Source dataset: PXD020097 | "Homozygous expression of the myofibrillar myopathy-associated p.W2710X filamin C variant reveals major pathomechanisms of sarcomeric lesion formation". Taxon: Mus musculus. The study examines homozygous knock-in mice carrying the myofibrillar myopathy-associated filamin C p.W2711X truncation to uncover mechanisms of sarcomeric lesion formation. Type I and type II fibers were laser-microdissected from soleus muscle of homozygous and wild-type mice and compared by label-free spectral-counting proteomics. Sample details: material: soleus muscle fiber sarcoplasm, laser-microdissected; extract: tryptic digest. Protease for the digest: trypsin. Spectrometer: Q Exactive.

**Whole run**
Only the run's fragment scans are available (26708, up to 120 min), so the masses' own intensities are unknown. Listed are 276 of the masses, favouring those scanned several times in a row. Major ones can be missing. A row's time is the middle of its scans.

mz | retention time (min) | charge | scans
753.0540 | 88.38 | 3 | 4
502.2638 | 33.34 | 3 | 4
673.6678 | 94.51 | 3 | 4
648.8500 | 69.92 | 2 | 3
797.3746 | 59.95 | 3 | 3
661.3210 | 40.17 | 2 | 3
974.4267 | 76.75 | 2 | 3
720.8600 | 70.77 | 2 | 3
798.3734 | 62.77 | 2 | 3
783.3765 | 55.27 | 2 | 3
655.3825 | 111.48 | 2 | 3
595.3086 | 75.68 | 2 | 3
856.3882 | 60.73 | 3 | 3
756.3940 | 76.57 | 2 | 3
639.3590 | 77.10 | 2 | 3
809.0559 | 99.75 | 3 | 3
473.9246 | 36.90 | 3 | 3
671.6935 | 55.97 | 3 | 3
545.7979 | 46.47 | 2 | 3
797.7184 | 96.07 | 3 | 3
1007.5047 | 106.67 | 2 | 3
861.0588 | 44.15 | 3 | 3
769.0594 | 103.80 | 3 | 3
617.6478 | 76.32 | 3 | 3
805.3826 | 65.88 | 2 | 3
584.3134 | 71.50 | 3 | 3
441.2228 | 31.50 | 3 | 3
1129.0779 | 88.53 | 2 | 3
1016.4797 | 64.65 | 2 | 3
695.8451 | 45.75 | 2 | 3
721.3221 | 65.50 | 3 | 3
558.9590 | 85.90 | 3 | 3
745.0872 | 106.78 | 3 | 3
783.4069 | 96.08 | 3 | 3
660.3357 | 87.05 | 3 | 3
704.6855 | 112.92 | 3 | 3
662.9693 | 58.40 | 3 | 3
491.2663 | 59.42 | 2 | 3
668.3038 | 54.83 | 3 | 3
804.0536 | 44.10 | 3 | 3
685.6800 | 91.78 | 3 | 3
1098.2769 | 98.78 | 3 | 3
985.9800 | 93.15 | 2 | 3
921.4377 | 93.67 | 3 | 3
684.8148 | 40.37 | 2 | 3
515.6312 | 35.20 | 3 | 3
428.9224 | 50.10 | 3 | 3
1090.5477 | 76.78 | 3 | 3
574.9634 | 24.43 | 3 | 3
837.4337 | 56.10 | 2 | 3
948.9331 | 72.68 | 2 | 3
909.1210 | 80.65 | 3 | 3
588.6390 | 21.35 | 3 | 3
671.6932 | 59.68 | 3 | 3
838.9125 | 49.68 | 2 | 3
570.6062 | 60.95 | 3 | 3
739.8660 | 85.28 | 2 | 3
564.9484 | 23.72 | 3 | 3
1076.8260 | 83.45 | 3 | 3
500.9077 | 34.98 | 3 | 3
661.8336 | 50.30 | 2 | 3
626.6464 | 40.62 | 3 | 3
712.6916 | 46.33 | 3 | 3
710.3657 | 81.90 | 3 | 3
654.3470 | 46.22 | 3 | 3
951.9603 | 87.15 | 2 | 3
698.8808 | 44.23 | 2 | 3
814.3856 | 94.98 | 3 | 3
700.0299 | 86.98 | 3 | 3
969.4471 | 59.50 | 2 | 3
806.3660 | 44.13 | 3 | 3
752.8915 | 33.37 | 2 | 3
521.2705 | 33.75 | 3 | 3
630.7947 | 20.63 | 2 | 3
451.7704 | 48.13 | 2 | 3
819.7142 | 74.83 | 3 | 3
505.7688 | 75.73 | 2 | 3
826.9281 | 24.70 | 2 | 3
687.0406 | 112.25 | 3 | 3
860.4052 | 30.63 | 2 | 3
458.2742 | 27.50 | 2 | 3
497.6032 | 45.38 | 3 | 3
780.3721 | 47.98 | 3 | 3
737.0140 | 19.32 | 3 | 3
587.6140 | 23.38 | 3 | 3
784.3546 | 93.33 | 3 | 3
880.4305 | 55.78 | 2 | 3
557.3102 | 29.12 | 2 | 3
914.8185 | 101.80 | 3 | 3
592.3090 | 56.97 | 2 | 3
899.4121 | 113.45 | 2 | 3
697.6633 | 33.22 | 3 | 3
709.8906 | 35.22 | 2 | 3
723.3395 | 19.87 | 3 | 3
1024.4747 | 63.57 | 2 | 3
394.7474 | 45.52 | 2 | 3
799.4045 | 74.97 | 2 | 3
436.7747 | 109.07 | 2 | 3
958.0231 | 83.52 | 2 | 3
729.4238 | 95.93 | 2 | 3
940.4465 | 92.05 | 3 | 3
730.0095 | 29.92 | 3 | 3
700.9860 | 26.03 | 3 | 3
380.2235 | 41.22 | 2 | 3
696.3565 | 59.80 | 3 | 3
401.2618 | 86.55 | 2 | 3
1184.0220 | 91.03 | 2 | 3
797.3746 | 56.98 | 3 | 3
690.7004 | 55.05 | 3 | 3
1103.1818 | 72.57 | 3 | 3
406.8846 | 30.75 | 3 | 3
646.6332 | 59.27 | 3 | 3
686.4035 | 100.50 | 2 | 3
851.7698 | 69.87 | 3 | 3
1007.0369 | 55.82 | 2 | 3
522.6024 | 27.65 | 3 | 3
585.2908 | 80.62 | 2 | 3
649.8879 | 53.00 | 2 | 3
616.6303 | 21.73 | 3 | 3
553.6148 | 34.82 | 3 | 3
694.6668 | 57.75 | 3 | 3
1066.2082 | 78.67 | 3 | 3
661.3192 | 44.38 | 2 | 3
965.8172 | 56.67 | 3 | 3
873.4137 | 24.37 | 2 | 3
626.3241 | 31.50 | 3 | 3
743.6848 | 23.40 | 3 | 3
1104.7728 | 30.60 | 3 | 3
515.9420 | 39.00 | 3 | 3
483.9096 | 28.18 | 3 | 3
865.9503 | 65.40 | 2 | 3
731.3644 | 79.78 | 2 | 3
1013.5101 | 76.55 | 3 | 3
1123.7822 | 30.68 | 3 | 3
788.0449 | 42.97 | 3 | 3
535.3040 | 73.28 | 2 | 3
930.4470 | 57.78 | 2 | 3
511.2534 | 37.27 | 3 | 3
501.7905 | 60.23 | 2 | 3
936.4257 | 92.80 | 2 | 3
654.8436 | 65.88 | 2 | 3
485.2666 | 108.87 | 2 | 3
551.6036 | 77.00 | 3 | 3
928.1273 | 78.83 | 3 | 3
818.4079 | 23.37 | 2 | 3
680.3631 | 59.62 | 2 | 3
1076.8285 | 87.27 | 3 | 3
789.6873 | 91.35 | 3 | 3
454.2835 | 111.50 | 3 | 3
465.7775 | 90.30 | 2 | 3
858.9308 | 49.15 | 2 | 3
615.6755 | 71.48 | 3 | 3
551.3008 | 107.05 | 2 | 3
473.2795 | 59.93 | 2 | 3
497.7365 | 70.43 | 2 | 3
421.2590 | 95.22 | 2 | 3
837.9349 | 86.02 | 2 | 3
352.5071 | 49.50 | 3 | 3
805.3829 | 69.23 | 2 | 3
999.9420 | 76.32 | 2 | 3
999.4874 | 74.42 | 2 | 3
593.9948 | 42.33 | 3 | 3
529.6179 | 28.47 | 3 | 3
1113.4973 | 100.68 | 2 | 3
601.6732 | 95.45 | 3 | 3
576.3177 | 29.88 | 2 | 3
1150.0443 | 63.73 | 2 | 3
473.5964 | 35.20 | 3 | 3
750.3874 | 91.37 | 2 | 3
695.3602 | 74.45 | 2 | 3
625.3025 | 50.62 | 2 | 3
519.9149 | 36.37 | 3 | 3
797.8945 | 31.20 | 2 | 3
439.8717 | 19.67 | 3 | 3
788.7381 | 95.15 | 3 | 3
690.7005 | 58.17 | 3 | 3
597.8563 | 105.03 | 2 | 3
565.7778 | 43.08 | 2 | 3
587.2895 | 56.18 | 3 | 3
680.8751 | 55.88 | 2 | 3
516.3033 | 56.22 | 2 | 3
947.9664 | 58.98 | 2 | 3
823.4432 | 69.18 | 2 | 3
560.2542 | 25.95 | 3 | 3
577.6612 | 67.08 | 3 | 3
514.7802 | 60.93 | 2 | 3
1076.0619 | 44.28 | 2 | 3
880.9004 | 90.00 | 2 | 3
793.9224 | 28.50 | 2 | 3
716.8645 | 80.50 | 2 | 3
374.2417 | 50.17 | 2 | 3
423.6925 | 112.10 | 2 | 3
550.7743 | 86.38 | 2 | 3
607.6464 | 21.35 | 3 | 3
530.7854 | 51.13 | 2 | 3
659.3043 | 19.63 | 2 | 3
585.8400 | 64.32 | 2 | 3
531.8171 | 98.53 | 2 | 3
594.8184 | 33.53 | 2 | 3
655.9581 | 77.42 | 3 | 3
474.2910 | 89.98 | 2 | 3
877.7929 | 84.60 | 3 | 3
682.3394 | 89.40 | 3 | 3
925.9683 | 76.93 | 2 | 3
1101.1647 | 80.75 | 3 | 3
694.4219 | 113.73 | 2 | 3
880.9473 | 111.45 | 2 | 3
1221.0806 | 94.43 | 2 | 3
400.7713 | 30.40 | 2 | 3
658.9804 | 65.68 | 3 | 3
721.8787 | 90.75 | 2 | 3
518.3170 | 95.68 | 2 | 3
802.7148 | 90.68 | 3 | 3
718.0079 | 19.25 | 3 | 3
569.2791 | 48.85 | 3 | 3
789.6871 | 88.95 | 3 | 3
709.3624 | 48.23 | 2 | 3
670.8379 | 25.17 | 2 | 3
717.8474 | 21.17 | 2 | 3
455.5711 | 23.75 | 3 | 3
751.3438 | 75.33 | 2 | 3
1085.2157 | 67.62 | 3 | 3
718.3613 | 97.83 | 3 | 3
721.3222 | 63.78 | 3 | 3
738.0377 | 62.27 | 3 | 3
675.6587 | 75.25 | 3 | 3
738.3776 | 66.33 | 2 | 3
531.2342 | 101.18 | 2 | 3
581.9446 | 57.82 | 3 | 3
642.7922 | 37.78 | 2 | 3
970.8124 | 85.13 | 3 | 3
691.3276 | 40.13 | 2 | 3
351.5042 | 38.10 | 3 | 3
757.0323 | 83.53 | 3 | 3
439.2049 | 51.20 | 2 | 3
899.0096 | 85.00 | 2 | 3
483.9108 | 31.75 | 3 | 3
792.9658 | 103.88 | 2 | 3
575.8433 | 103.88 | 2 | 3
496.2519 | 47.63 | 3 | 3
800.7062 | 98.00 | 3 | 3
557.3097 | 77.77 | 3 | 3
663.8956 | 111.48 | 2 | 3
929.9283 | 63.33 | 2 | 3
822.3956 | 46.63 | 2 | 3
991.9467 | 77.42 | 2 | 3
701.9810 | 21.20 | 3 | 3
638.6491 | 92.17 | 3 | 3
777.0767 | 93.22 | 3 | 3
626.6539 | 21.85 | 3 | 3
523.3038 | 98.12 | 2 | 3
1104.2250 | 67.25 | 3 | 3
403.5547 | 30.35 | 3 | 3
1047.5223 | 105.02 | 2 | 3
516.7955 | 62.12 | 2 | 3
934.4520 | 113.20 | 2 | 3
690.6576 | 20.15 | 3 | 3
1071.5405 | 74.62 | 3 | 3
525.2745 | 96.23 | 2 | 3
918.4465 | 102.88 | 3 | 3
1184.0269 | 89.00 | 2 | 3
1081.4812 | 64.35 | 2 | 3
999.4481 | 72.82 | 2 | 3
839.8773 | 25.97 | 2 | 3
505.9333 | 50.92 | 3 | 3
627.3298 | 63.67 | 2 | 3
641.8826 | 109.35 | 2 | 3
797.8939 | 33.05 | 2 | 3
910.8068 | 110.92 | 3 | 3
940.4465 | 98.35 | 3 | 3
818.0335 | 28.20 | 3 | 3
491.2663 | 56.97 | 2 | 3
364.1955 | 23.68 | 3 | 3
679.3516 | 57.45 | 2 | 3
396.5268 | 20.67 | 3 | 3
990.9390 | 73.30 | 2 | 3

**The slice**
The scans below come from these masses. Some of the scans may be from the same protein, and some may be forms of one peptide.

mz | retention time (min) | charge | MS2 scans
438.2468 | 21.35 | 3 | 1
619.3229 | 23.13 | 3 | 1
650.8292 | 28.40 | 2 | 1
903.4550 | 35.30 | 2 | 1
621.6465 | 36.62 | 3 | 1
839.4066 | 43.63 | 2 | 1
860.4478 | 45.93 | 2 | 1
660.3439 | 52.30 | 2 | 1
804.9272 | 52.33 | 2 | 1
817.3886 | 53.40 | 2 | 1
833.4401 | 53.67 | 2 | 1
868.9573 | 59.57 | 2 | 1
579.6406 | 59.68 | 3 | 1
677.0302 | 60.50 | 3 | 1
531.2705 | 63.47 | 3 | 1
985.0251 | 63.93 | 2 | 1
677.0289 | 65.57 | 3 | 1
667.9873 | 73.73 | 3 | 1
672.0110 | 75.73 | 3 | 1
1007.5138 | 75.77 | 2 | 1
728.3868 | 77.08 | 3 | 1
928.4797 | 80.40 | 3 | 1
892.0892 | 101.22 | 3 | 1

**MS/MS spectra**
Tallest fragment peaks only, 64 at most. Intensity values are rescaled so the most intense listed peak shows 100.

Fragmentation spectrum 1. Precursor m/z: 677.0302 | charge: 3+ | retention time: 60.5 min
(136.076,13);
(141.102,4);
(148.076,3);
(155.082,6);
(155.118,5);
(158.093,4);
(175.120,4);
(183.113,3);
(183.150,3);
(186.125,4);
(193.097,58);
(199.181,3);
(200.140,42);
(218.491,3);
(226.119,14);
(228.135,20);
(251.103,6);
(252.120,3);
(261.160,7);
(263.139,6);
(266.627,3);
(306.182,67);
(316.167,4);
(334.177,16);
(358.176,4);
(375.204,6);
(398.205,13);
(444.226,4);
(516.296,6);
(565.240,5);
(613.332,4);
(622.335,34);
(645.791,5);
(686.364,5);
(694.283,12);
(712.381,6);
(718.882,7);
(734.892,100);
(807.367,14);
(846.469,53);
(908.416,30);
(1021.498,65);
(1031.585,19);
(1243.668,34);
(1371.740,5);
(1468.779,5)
Proposed peptide: NLFSVPGAPDK[+57.0215]PTVSSVTR
P(correct): 40%
From: Titin (Ttn, A2ASS6), if the peptide is right
Labelled peaks: {"155.082": "PG internal", "158.093": "y_1-NH3", "175.120": "y_1", "200.140": "a_2", "226.119": "PGA internal", "228.135": "b_2", "261.160": "LF internal", "316.167": "FSV-H2O internal", "334.177": "FSV internal", "358.176": "b_3-NH3", "375.204": "b_3", "398.205": "PDK[+57.0215] internal", "444.226": "b_4-H2O", "516.296": "y_9²⁺", "613.332": "y_11-H2O²⁺", "622.335": "y_11²⁺", "686.364": "y_13²⁺", "734.892": "y_14²⁺", "846.469": "y_8", "1031.585": "y_9", "1243.668": "y_11", "1468.779": "y_14"}

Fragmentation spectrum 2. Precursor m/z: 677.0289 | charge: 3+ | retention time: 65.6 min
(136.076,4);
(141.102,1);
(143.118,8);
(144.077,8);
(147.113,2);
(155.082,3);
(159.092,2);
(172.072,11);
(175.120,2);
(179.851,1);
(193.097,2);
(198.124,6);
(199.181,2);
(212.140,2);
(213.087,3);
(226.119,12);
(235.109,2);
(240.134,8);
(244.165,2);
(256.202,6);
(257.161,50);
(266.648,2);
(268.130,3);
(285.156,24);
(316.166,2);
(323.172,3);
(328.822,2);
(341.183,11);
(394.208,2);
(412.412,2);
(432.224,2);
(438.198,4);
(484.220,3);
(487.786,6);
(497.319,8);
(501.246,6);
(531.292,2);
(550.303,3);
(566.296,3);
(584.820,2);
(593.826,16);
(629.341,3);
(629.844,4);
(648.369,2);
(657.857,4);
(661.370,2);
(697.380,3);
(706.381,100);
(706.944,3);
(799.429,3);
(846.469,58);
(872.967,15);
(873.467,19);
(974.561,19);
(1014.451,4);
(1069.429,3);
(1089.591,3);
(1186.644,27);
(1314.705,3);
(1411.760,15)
Proposed peptide: [+57.0215]-NLFSVPGAPDKPTVSSVTR
P(correct): 85%
From: Titin (Ttn, A2ASS6)
Labelled peaks: {"144.077": "a_1", "155.082": "PG internal", "172.072": "b_1", "175.120": "y_1", "213.087": "PD internal", "226.119": "PGA internal", "235.109": "FS internal", "257.161": "a_2", "268.130": "b_2-NH3", "285.156": "b_2", "323.172": "PGAP internal", "341.183": "PDK internal", "432.224": "b_3", "438.198": "PGAPD internal", "487.786": "y_9²⁺", "501.246": "b_4-H2O", "531.292": "y_5-H2O", "566.296": "PGAPDK internal", "584.820": "y_11-H2O²⁺", "593.826": "y_11²⁺", "629.341": "y_12²⁺", "629.844": "y_12²⁺+i", "648.369": "y_6", "657.857": "y_13²⁺", "706.381": "y_14²⁺", "799.429": "y_16²⁺", "846.469": "y_8", "872.967": "y_17²⁺", "873.467": "y_17²⁺+i", "974.561": "y_9", "1089.591": "y_10", "1186.644": "y_11", "1314.705": "y_13", "1411.760": "y_14"}

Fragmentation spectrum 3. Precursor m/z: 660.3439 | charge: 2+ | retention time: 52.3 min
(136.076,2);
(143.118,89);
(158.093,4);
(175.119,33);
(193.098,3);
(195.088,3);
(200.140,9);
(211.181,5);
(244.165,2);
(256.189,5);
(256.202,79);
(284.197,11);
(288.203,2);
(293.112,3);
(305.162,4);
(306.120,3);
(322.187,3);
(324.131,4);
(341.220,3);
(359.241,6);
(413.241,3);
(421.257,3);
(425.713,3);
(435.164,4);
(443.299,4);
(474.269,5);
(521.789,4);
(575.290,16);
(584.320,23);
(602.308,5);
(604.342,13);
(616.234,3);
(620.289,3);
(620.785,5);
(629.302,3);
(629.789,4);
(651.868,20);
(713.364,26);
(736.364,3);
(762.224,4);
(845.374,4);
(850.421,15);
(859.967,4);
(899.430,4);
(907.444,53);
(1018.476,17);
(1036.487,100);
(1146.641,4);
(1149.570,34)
Proposed peptide: [+57.0215]-LLEGHEYVFR
P(correct): 90%
From: Titin (Ttn, A2ASS6)
Labelled peaks: {"136.076": "immonium Y", "143.118": "a_1", "158.093": "y_1-NH3", "175.119": "y_1", "195.088": "GH internal", "256.202": "a_2", "284.197": "b_2", "293.112": "EY internal", "305.162": "y_2-NH3", "306.120": "EGH-H2O internal", "322.187": "y_2", "324.131": "EGH internal", "413.241": "b_3", "421.257": "y_3", "425.713": "y_6²⁺", "575.290": "y_9²⁺", "584.320": "y_4", "713.364": "y_5", "736.364": "b_6", "850.421": "y_6", "899.430": "b_7", "907.444": "y_7", "1018.476": "y_8-H2O", "1036.487": "y_8", "1149.570": "y_9"}

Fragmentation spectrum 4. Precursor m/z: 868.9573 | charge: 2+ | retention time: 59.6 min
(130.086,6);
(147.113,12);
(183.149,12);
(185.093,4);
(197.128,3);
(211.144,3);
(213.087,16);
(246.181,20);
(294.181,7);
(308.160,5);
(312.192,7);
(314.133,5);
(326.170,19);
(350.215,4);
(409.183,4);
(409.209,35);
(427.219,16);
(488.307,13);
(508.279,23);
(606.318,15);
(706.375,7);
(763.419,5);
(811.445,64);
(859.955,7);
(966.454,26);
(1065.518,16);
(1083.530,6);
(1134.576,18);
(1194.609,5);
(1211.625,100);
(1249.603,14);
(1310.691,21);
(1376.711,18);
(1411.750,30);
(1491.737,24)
Proposed peptide: DPITVPERPEDLEVK
P(correct): 99%
From: Titin (Ttn, A2ASS6)
Labelled peaks: {"130.086": "y_1-NH3", "147.113": "y_1", "183.149": "PI-CO internal", "185.093": "a_2", "197.128": "VP internal", "211.144": "PI internal", "213.087": "b_2", "246.181": "y_2", "294.181": "PIT-H2O internal", "308.160": "b_3-H2O", "312.192": "PIT internal", "326.170": "b_3", "409.209": "b_4-H2O", "427.219": "b_4", "488.307": "y_4", "508.279": "b_5-H2O", "606.318": "y_10²⁺", "706.375": "y_12²⁺", "811.445": "y_14²⁺", "859.955": "precursor-H2O²⁺", "1134.576": "b_10", "1194.609": "y_10-NH3", "1211.625": "y_10", "1249.603": "b_11", "1310.691": "y_11", "1411.750": "y_12", "1491.737": "b_13"}

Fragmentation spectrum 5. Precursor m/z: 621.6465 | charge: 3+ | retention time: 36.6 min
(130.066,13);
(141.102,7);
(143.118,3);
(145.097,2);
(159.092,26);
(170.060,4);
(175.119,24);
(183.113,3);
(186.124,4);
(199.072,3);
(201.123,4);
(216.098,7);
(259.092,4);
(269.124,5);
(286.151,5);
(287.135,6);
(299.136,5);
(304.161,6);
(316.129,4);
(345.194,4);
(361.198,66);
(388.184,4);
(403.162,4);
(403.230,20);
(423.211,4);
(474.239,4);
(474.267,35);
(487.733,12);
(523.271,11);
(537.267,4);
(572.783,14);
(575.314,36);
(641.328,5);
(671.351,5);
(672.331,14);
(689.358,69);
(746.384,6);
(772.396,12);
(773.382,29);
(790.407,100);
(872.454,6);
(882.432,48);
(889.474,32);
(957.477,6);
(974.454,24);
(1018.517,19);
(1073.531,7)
Proposed peptide: [+57.0215]-KKSEWEEVTNTAVER
P(correct): 90%
From: Titin (Ttn, A2ASS6)
Labelled peaks: {"159.092": "immonium W", "175.119": "y_1", "183.113": "VT-H2O internal", "186.124": "b_1", "201.123": "VT internal", "216.098": "TN internal", "259.092": "EE internal", "286.151": "y_2-H2O", "287.135": "y_2-NH3", "304.161": "y_2", "316.129": "EW internal", "388.184": "TNTA internal", "403.162": "SEW internal", "403.230": "y_3", "423.211": "b_6²⁺", "474.267": "y_4", "487.733": "b_7²⁺", "537.267": "b_8²⁺", "575.314": "y_5", "671.351": "y_6-H2O", "672.331": "y_6-NH3", "689.358": "y_6", "772.396": "y_7-H2O", "773.382": "y_7-NH3", "790.407": "y_7", "872.454": "y_8-NH3", "889.474": "y_8", "974.454": "b_7", "1018.517": "y_9", "1073.531": "b_8"}

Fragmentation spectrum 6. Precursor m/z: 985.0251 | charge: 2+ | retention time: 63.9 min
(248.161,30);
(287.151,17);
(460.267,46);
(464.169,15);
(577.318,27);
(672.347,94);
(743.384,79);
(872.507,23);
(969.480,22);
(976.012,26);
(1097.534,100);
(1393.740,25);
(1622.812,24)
Proposed peptide: [+57.0215]-FRVPDAPEQPVVTEVTK
P(correct): 70%
From: Titin (Ttn, A2ASS6), if the peptide is right
Labelled peaks: {"248.161": "y_2", "460.267": "b_3", "577.318": "y_5", "672.347": "b_5", "743.384": "b_6", "872.507": "y_8", "969.480": "b_8", "976.012": "precursor-H2O²⁺", "1097.534": "b_9", "1622.812": "b_14"}

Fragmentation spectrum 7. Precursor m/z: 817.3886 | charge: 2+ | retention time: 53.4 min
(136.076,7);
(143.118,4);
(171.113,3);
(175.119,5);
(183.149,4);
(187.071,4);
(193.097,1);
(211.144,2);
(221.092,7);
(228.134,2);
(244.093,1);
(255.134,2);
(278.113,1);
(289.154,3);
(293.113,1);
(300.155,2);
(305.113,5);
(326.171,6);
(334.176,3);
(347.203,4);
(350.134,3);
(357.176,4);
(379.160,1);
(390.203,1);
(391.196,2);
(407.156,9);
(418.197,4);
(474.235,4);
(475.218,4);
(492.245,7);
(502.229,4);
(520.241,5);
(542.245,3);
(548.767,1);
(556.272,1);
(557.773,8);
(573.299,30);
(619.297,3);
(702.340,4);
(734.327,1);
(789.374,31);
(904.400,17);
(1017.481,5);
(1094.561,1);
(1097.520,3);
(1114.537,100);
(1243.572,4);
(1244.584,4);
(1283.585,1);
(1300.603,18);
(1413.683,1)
Proposed peptide: YGIGEPLDSEPETAR
P(correct): 99%
From: Titin (Ttn, A2ASS6)
Labelled peaks: {"136.076": "immonium Y", "143.118": "GI-CO internal", "171.113": "GI internal", "175.119": "y_1", "183.149": "PL-CO internal", "187.071": "GE internal", "193.097": "a_2", "211.144": "PL internal", "221.092": "b_2", "228.134": "GIG internal", "300.155": "IGE internal", "326.171": "PLD internal", "334.176": "b_3", "347.203": "y_3", "357.176": "GIGE internal", "391.196": "b_4", "492.245": "a_5", "502.229": "b_5-H2O", "520.241": "b_5", "542.245": "PLDSE internal", "548.767": "y_10-H2O²⁺", "556.272": "y_5-NH3", "557.773": "y_10²⁺", "573.299": "y_5", "702.340": "y_6", "789.374": "y_7", "904.400": "y_8", "1017.481": "y_9", "1097.520": "y_10-NH3", "1114.537": "y_10", "1243.572": "y_11", "1244.584": "y_11+i", "1283.585": "y_12-NH3", "1300.603": "y_12", "1413.683": "y_13"}

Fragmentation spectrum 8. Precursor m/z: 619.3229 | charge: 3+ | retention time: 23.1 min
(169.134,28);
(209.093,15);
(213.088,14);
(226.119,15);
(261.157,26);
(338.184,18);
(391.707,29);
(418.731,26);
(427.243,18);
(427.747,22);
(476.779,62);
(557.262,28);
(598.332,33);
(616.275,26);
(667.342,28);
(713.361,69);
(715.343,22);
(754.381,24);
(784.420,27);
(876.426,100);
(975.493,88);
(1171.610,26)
Proposed peptide: KPDSKEPVVYDTHVNK
P(correct): 90%
From: Titin (Ttn, A2ASS6)
Labelled peaks: {"213.088": "PD internal", "261.157": "y_2", "338.184": "THV internal", "391.707": "b_7²⁺", "557.262": "PDSKE internal", "598.332": "y_5", "667.342": "b_6-H2O", "713.361": "y_6", "876.426": "y_7", "975.493": "y_8", "1171.610": "y_10"}

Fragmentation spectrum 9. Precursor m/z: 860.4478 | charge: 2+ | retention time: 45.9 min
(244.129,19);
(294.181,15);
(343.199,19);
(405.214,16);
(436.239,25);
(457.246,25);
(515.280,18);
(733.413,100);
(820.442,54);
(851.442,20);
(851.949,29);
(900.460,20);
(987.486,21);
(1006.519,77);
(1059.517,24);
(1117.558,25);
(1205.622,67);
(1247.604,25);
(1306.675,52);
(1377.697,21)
Proposed peptide: KDVATAQWSPLSTTSK
P(correct): 99%
From: Titin (Ttn, A2ASS6)
Labelled peaks: {"244.129": "b_2", "343.199": "b_3", "436.239": "y_4", "515.280": "b_5", "733.413": "y_7", "820.442": "y_8", "851.442": "precursor-H2O²⁺", "851.949": "precursor-NH3²⁺", "900.460": "b_8", "987.486": "b_9", "1006.519": "y_9", "1117.558": "y_10-NH3", "1205.622": "y_11", "1306.675": "y_12", "1377.697": "y_13"}

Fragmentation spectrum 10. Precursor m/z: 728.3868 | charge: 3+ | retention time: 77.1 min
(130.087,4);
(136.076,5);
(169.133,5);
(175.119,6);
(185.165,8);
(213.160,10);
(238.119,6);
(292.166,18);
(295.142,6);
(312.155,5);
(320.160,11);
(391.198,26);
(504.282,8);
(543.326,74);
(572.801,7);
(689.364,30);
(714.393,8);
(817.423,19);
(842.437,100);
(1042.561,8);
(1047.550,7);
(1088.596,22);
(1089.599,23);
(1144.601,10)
Proposed peptide: [+57.0215]-VYAINAAGVGPASLPSDPVTAR
P(correct): 40%
From: Titin (Ttn, A2ASS6), if the peptide is right
Labelled peaks: {"136.076": "immonium Y", "175.119": "y_1", "292.166": "a_2", "312.155": "DPV internal", "320.160": "b_2", "391.198": "b_3", "504.282": "b_4", "543.326": "y_5", "689.364": "b_6", "817.423": "b_8", "842.437": "y_8", "1042.561": "y_10"}

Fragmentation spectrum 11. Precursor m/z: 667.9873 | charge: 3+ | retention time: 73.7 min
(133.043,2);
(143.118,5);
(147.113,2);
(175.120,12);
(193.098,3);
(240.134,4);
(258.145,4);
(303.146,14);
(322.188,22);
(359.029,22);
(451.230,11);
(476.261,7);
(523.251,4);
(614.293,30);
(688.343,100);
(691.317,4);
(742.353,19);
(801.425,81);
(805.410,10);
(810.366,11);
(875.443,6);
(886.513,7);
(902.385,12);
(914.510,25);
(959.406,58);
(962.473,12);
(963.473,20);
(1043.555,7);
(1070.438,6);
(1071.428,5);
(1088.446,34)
Proposed peptide: [+57.0215]-YRVPDLLEGC[+57.0215]QYEFR
P(correct): 65%
From: Titin (Ttn, A2ASS6), if the peptide is right
Labelled peaks: {"133.043": "immonium C(cam)", "175.120": "y_1", "193.098": "a_1", "322.188": "y_2", "451.230": "y_3", "476.261": "b_3", "614.293": "y_4", "688.343": "b_5", "742.353": "y_5", "801.425": "b_6", "886.513": "a_7", "902.385": "y_6", "914.510": "b_7", "959.406": "y_7", "1043.555": "b_8", "1070.438": "y_8-H2O", "1071.428": "y_8-NH3", "1088.446": "y_8"}

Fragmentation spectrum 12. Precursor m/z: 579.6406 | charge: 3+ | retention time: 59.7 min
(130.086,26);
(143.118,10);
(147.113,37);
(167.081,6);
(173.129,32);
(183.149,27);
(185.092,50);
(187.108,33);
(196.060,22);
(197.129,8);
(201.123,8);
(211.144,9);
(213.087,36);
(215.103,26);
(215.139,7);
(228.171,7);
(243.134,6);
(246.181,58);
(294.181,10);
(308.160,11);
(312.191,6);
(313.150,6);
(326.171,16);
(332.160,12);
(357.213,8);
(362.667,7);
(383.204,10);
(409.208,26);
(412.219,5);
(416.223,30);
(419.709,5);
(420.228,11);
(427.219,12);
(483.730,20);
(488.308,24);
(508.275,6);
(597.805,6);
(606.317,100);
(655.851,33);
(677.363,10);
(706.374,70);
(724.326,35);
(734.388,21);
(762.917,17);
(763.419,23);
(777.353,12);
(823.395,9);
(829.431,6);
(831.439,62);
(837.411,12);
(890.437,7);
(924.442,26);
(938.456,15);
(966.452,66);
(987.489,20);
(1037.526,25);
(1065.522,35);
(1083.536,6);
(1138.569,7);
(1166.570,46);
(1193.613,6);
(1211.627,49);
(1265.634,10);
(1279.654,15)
Same neutral mass as scan 4, in a different charge state and at about the same time. Recurring here: scan 4's b_3, b_4, y_1, y_2, y_4, y_10, y_10²⁺ and y_12²⁺.
Proposed peptide: DPITVPERPEDLEVK
P(correct): 99%
From: Titin (Ttn, A2ASS6)
Labelled peaks: {"130.086": "y_1-NH3", "147.113": "y_1", "173.129": "TV-CO internal", "183.149": "PI-CO internal", "185.092": "a_2", "197.129": "VP internal", "201.123": "TV internal", "211.144": "PI internal", "213.087": "b_2", "215.139": "IT internal", "228.171": "y_2-H2O", "243.134": "LE internal", "246.181": "y_2", "294.181": "PIT-H2O internal", "308.160": "b_3-H2O", "312.191": "PIT internal", "326.171": "b_3", "357.213": "y_3-H2O", "383.204": "PER internal", "409.208": "b_4-H2O", "427.219": "b_4", "488.308": "y_4", "508.275": "b_5-H2O", "597.805": "y_10-NH3²⁺", "606.317": "y_10²⁺", "655.851": "y_11²⁺", "706.374": "y_12²⁺", "724.326": "PERPED internal", "762.917": "y_13²⁺", "763.419": "y_13²⁺+i", "829.431": "y_7", "1193.613": "y_10-H2O", "1211.627": "y_10"}
Probable co-eluting peptide: DVLPGSAVC[+57.0215]LK [z=2] - b_2 215.103, y_3 420.228, y_6 677.363, y_7 734.388, y_8 831.439

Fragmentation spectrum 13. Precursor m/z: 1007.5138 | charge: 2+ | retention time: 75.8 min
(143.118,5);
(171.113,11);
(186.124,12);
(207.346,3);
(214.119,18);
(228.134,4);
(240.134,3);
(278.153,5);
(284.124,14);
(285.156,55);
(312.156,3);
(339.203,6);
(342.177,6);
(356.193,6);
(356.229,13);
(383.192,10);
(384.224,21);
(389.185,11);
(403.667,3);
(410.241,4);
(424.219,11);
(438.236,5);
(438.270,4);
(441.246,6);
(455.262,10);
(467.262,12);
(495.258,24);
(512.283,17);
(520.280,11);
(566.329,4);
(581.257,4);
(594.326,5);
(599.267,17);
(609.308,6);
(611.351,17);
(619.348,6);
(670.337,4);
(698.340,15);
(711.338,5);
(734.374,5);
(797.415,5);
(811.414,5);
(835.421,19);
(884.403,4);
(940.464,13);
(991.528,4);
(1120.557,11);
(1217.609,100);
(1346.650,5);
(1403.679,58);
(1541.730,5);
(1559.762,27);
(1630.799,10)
Proposed peptide: AVNVAGVGEPGEVTDVIEMK
P(correct): 99%
From: Titin (Ttn, A2ASS6)
Labelled peaks: {"143.118": "a_2", "171.113": "b_2", "186.124": "VN-CO internal", "214.119": "VN internal", "228.134": "VAG internal", "278.153": "y_2", "284.124": "GEP internal", "285.156": "b_3", "342.177": "NVAG internal", "356.229": "a_4", "383.192": "VGEP internal", "384.224": "b_4", "389.185": "y_3-H2O", "438.236": "b_5-NH3", "455.262": "b_5", "495.258": "b_6-NH3", "512.283": "b_6", "520.280": "y_4", "594.326": "b_7-NH3", "599.267": "PGEVTD internal", "609.308": "y_11²⁺", "611.351": "b_7", "619.348": "y_5", "734.374": "y_6", "797.415": "b_9", "835.421": "y_7", "1120.557": "y_10", "1217.609": "y_11", "1346.650": "y_12", "1403.679": "y_13", "1559.762": "y_15", "1630.799": "y_16"}

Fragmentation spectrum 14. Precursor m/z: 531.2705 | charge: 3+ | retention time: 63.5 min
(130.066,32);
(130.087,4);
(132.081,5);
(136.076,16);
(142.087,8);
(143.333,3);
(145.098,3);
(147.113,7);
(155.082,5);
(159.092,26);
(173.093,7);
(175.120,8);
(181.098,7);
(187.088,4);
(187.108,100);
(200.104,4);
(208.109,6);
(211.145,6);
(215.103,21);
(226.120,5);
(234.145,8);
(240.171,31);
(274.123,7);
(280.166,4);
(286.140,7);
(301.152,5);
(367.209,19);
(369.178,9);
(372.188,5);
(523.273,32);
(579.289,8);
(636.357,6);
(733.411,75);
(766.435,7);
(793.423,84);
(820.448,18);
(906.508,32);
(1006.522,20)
Relative to scan 9, this peptide measures about 128.09 Da lighter. Shared peaks include that scan's y_7, y_8 and y_9. Moved by the same mass: scan 9's b_3 to 215.103 (b_2 here).
Proposed peptide: DVATAQWSPLSTTSK
P(correct): 99%
From: Titin (Ttn, A2ASS6)
Labelled peaks: {"130.087": "y_1-NH3", "145.098": "AT-CO internal", "147.113": "y_1", "155.082": "AT-H2O internal", "159.092": "y_3-H2O²⁺", "173.093": "AT internal", "187.108": "a_2", "200.104": "AQ internal", "211.145": "PL internal", "215.103": "b_2", "234.145": "y_2", "286.140": "b_3", "301.152": "TAQ internal", "367.209": "y_7²⁺", "369.178": "b_4-H2O", "372.188": "ATAQ internal", "523.273": "y_5", "636.357": "y_6", "733.411": "y_7", "820.448": "y_8", "1006.522": "y_9"}

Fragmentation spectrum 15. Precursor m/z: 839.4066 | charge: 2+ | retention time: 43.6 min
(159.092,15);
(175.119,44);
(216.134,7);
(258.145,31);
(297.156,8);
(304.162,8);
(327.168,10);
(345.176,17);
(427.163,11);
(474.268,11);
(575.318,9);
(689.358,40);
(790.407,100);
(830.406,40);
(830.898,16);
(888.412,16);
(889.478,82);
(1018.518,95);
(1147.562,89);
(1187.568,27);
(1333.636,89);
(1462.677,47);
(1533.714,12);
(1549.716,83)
Compared with scan 5, the neutral mass is about 185.12 Da lighter. Recurring here: that scan's y_1, y_2, y_4, y_5, y_6, y_7, y_8 and y_9. Shifted by that mass: scan 5's b_8 to 888.412 (b_7 here).
Proposed peptide: KSEWEEVTNTAVER
P(correct): 99%
From: Titin (Ttn, A2ASS6)
Labelled peaks: {"159.092": "immonium W", "175.119": "y_1", "216.134": "b_2", "304.162": "y_2", "327.168": "b_3-H2O", "345.176": "b_3", "474.268": "y_4", "575.318": "y_5", "689.358": "y_6", "790.407": "y_7", "830.406": "precursor-H2O²⁺", "830.898": "precursor-NH3²⁺", "888.412": "b_7", "889.478": "y_8", "1018.518": "y_9", "1147.562": "y_10", "1333.636": "y_11", "1462.677": "y_12", "1549.716": "y_13"}

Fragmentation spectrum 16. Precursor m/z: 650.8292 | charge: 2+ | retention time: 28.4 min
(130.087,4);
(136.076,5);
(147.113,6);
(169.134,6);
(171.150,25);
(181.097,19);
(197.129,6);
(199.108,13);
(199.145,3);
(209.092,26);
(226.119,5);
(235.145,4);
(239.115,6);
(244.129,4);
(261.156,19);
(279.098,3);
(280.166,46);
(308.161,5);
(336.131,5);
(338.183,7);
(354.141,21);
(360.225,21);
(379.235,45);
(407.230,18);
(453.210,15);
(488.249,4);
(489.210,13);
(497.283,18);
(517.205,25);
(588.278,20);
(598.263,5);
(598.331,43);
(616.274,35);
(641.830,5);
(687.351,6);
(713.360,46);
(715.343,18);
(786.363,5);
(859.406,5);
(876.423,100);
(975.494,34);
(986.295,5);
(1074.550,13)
Compared with scan 8, this peptide measures about 555.30 Da lighter. The peaks in common include that scan's y_2, y_5, y_6, y_7 and y_8.
Proposed peptide: EPVVYDTHVNK
P(correct): 99%
From: Titin (Ttn, A2ASS6)
Labelled peaks: {"130.087": "y_1-NH3", "136.076": "immonium Y", "147.113": "y_1", "169.134": "PV-CO internal", "171.150": "VV-CO internal", "197.129": "PV internal", "199.108": "a_2", "199.145": "VV internal", "209.092": "b_2-H2O", "239.115": "TH internal", "244.129": "y_2-NH3", "261.156": "y_2", "279.098": "YD internal", "308.161": "b_3-H2O", "336.131": "DTH-H2O internal", "338.183": "THV internal", "354.141": "DTH internal", "360.225": "y_3", "407.230": "b_4-H2O", "453.210": "DTHV internal", "488.249": "y_8²⁺", "497.283": "y_4", "517.205": "YDTH internal", "598.331": "y_5", "641.830": "precursor-H2O²⁺", "713.360": "y_6", "786.363": "b_7-H2O", "876.423": "y_7", "975.494": "y_8", "1074.550": "y_9"}

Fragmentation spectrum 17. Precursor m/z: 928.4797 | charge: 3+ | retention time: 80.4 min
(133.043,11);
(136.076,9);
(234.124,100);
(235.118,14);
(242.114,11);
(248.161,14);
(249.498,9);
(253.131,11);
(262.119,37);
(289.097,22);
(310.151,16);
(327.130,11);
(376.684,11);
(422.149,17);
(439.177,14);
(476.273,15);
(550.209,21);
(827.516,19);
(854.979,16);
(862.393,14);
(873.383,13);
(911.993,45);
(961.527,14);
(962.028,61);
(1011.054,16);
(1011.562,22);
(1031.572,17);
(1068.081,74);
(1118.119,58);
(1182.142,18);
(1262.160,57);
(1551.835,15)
Proposed peptide: [+57.0215]-GFC[+57.0215]QVNVVDRPGPPVGPVIFDEVTK
P(correct): 40%
From: Titin (Ttn, A2ASS6), if the peptide is right
Labelled peaks: {"133.043": "immonium C(cam)", "234.124": "a_2", "248.161": "y_2", "262.119": "b_2", "289.097": "C[+57.0215]Q internal", "422.149": "b_3", "476.273": "y_4", "550.209": "b_4", "862.393": "b_7", "911.993": "y_17²⁺", "961.527": "y_18²⁺", "1011.054": "y_19²⁺", "1011.562": "y_19²⁺+i", "1068.081": "y_20²⁺", "1551.835": "y_15"}

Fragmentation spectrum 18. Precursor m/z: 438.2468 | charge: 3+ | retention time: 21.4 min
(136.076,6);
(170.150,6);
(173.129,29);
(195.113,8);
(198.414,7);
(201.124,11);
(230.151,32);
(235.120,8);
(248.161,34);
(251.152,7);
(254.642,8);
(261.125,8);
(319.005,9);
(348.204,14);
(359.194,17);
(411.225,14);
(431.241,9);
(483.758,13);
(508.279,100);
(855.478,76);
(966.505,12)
Proposed peptide: VTKEPIHPYTK
P(correct): 99%
From: Titin (Ttn, A2ASS6)
Labelled peaks: {"136.076": "immonium Y", "173.129": "a_2", "201.124": "b_2", "230.151": "y_2-H2O", "235.120": "HP internal", "248.161": "y_2", "251.152": "IH internal", "254.642": "y_4²⁺", "261.125": "PY internal", "348.204": "PIH internal", "359.194": "TKE internal", "411.225": "y_3", "483.758": "y_8-H2O²⁺", "508.279": "y_4", "855.478": "y_7", "966.505": "y_8-H2O"}

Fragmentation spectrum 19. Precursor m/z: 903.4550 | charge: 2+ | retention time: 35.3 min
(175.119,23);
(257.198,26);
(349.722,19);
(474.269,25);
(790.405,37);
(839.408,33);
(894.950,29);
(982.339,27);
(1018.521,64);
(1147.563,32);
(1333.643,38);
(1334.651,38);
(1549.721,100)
Compared with scan 5, this peptide measures about 57.02 Da lighter. Recurring here: scan 5's y_1, y_4, y_7 and y_9.
Proposed peptide: KKSEWEEVTNTAVER
P(correct): 99%
From: Titin (Ttn, A2ASS6)
Labelled peaks: {"175.119": "y_1", "257.198": "b_2", "474.269": "y_4", "790.405": "y_7", "839.408": "y_14²⁺", "894.950": "precursor-NH3²⁺", "1018.521": "y_9", "1147.563": "y_10", "1333.643": "y_11", "1334.651": "y_11+i", "1549.721": "y_13"}

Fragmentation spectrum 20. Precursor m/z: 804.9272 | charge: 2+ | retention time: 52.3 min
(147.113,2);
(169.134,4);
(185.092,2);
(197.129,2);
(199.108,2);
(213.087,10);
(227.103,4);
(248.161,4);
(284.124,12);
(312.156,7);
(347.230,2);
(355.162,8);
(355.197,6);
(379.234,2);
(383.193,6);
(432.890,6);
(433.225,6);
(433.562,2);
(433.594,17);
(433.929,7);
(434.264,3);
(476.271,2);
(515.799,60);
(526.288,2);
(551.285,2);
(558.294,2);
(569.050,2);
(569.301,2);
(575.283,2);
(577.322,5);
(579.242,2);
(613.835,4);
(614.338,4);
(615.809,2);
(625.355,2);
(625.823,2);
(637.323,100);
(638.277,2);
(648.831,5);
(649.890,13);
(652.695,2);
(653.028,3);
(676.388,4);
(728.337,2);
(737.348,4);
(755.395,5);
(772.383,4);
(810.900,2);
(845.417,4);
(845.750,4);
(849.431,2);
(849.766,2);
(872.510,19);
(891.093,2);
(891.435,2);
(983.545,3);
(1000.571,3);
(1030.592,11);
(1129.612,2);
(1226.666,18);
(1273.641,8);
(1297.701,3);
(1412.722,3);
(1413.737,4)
Proposed peptide: VPDAPEQPVVTEVTK
P(correct): 99%
From: Titin (Ttn, A2ASS6)
Labelled peaks: {"147.113": "y_1", "169.134": "a_2", "197.129": "b_2", "248.161": "y_2", "284.124": "PDA internal", "312.156": "b_3", "347.230": "y_3", "355.162": "PEQ internal", "355.197": "a_4", "383.193": "b_4", "476.271": "y_4", "526.288": "PVVTE internal", "551.285": "PEQPV internal", "577.322": "y_5", "613.835": "y_11²⁺", "614.338": "y_11²⁺+i", "625.355": "PVVTEV internal", "638.277": "PDAPEQ internal", "676.388": "y_6", "737.348": "b_7", "755.395": "y_14²⁺", "872.510": "y_8", "983.545": "y_9-NH3", "1000.571": "y_9", "1129.612": "y_10", "1226.666": "y_11", "1297.701": "y_12", "1412.722": "y_13", "1413.737": "y_13+i"}

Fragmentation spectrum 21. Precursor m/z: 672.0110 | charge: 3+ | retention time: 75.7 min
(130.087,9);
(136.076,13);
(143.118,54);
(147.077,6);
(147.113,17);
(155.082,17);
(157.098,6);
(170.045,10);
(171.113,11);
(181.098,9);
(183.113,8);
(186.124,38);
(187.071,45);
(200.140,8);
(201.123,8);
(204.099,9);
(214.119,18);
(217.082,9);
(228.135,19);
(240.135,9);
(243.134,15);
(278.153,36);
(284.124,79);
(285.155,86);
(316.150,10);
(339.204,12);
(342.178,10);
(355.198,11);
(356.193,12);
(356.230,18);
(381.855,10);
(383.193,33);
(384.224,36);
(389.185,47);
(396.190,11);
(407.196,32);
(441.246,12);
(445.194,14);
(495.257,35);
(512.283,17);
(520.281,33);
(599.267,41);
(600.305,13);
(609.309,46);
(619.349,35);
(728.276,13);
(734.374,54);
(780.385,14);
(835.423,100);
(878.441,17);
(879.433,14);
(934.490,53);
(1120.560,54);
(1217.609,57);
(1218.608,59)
Same neutral mass as scan 13, in a different charge state and at about the same time. The peaks in common include that scan's y_2, y_4, y_5, y_6, y_7, y_10, y_11 and y_11²⁺.
Proposed peptide: AVNVAGVGEPGEVTDVIEMK
P(correct): 99%
From: Titin (Ttn, A2ASS6)
Labelled peaks: {"130.087": "y_1-NH3", "143.118": "a_2", "147.113": "y_1", "155.082": "PG internal", "157.098": "GV internal", "171.113": "b_2", "183.113": "VT-H2O internal", "186.124": "VN-CO internal", "187.071": "GE internal", "201.123": "VT internal", "204.099": "y_3²⁺", "214.119": "VN internal", "217.082": "TD internal", "228.135": "VAG internal", "243.134": "IE internal", "278.153": "y_2", "284.124": "GEP internal", "285.155": "b_3", "316.150": "VTD internal", "342.178": "NVAG internal", "356.230": "a_4", "383.193": "VGEP internal", "384.224": "b_4", "389.185": "y_3-H2O", "407.196": "y_3", "445.194": "EVTD internal", "495.257": "b_6-NH3", "512.283": "b_6", "520.281": "y_4", "599.267": "PGEVTD internal", "600.305": "y_11-H2O²⁺", "609.309": "y_11²⁺", "619.349": "y_5", "734.374": "y_6", "780.385": "y_15²⁺", "835.423": "y_7", "934.490": "y_8", "1120.560": "y_10", "1217.609": "y_11", "1218.608": "y_11+i"}

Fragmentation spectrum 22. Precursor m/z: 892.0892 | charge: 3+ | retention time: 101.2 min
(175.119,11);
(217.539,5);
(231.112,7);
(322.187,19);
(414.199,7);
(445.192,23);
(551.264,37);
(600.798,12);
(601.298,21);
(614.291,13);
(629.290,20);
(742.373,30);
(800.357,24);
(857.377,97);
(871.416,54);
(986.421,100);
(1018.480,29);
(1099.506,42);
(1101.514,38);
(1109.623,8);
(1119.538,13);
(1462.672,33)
Proposed peptide: RDVEELEFTVEDLIEGGEYEFR
P(correct): 99%
From: Titin (Ttn, A2ASS6)
Labelled peaks: {"175.119": "y_1", "322.187": "y_2", "445.192": "TVED internal", "551.264": "b_9-H2O²⁺", "600.798": "b_10-H2O²⁺", "601.298": "a_5", "614.291": "y_4", "629.290": "b_5", "742.373": "b_6", "800.357": "y_6", "857.377": "y_7", "871.416": "b_7", "986.421": "y_8", "1018.480": "b_8", "1099.506": "y_9", "1101.514": "b_9-H2O", "1119.538": "b_9", "1462.672": "b_12"}

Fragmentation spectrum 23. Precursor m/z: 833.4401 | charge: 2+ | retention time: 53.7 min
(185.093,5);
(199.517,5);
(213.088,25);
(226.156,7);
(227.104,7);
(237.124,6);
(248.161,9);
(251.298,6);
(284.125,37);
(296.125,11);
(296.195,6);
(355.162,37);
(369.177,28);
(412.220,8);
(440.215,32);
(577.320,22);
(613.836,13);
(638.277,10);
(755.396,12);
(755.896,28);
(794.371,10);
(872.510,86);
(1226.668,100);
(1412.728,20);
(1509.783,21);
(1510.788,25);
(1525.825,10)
Against scan 20, the neutral mass is about 57.03 Da heavier. Recurring here: that scan's y_2, y_5, y_8, y_11, y_11²⁺, y_13 and y_14²⁺. Moved by the same mass: scan 20's b_3 to 369.177, b_4 to 440.215, b_7 to 794.371.
Proposed peptide: [+57.0215]-VPDAPEQPVVTEVTK
P(correct): 85%
From: Titin (Ttn, A2ASS6)
Labelled peaks: {"185.093": "PD-CO internal", "213.088": "PD internal", "226.156": "a_2", "227.104": "PE internal", "248.161": "y_2", "284.125": "PDA internal", "296.195": "PVV internal", "355.162": "PEQ internal", "369.177": "b_3", "412.220": "a_4", "440.215": "b_4", "577.320": "y_5", "613.836": "y_11²⁺", "638.277": "PDAPEQ internal", "755.396": "y_14²⁺", "794.371": "b_7", "872.510": "y_8", "1226.668": "y_11", "1412.728": "y_13", "1509.783": "y_14", "1510.788": "y_14+i"}

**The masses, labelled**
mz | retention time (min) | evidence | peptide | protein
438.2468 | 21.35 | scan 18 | VTKEPIHPYTK | Ttn
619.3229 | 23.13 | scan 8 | KPDSKEPVVYDTHVNK | Ttn
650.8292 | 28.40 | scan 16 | EPVVYDTHVNK | Ttn
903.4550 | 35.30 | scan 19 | KKSEWEEVTNTAVER | Ttn
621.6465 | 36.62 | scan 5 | [+57.0215]-KKSEWEEVTNTAVER | Ttn
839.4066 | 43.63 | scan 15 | KSEWEEVTNTAVER | Ttn
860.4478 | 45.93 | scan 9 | KDVATAQWSPLSTTSK | Ttn
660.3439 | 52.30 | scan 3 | [+57.0215]-LLEGHEYVFR | Ttn
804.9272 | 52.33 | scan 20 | VPDAPEQPVVTEVTK | Ttn
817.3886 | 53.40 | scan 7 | YGIGEPLDSEPETAR | Ttn
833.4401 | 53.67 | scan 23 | [+57.0215]-VPDAPEQPVVTEVTK | Ttn
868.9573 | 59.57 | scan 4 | DPITVPERPEDLEVK | Ttn
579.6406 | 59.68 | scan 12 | DPITVPERPEDLEVK | Ttn
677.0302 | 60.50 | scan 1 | NLFSVPGAPDK[+57.0215]PTVSSVTR (only a guess) | Ttn, if the peptide is right
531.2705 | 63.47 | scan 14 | DVATAQWSPLSTTSK | Ttn
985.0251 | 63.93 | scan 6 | [+57.0215]-FRVPDAPEQPVVTEVTK (uncertain) | Ttn, if the peptide is right
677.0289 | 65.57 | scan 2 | [+57.0215]-NLFSVPGAPDKPTVSSVTR | Ttn
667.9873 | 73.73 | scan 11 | [+57.0215]-YRVPDLLEGC[+57.0215]QYEFR (uncertain) | Ttn, if the peptide is right
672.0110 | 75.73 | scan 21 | AVNVAGVGEPGEVTDVIEMK | Ttn
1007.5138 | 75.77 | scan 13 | AVNVAGVGEPGEVTDVIEMK | Ttn
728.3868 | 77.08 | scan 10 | [+57.0215]-VYAINAAGVGPASLPSDPVTAR (only a guess) | Ttn, if the peptide is right
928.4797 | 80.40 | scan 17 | [+57.0215]-GFC[+57.0215]QVNVVDRPGPPVGPVIFDEVTK (only a guess) | Ttn, if the peptide is right
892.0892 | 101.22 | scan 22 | RDVEELEFTVEDLIEGGEYEFR | Ttn

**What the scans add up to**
- Scans 2, 3, 4, 5, 7, 8, 9, 12, 13, 14, 15, 16, 18, 19, 20, 21, 22 and 23: 14 peptides of Titin (Ttn, A2ASS6). These scans cover residues 17331-17345, 17858-17879, 17946-17961, 18070-18079, 18086-18119, 18286-18305, 18501-18515, 18800-18814, 18849-18859 and 19138-19153 of its 35213 residues. Scans 1, 6, 10, 11 and 17 may belong here too.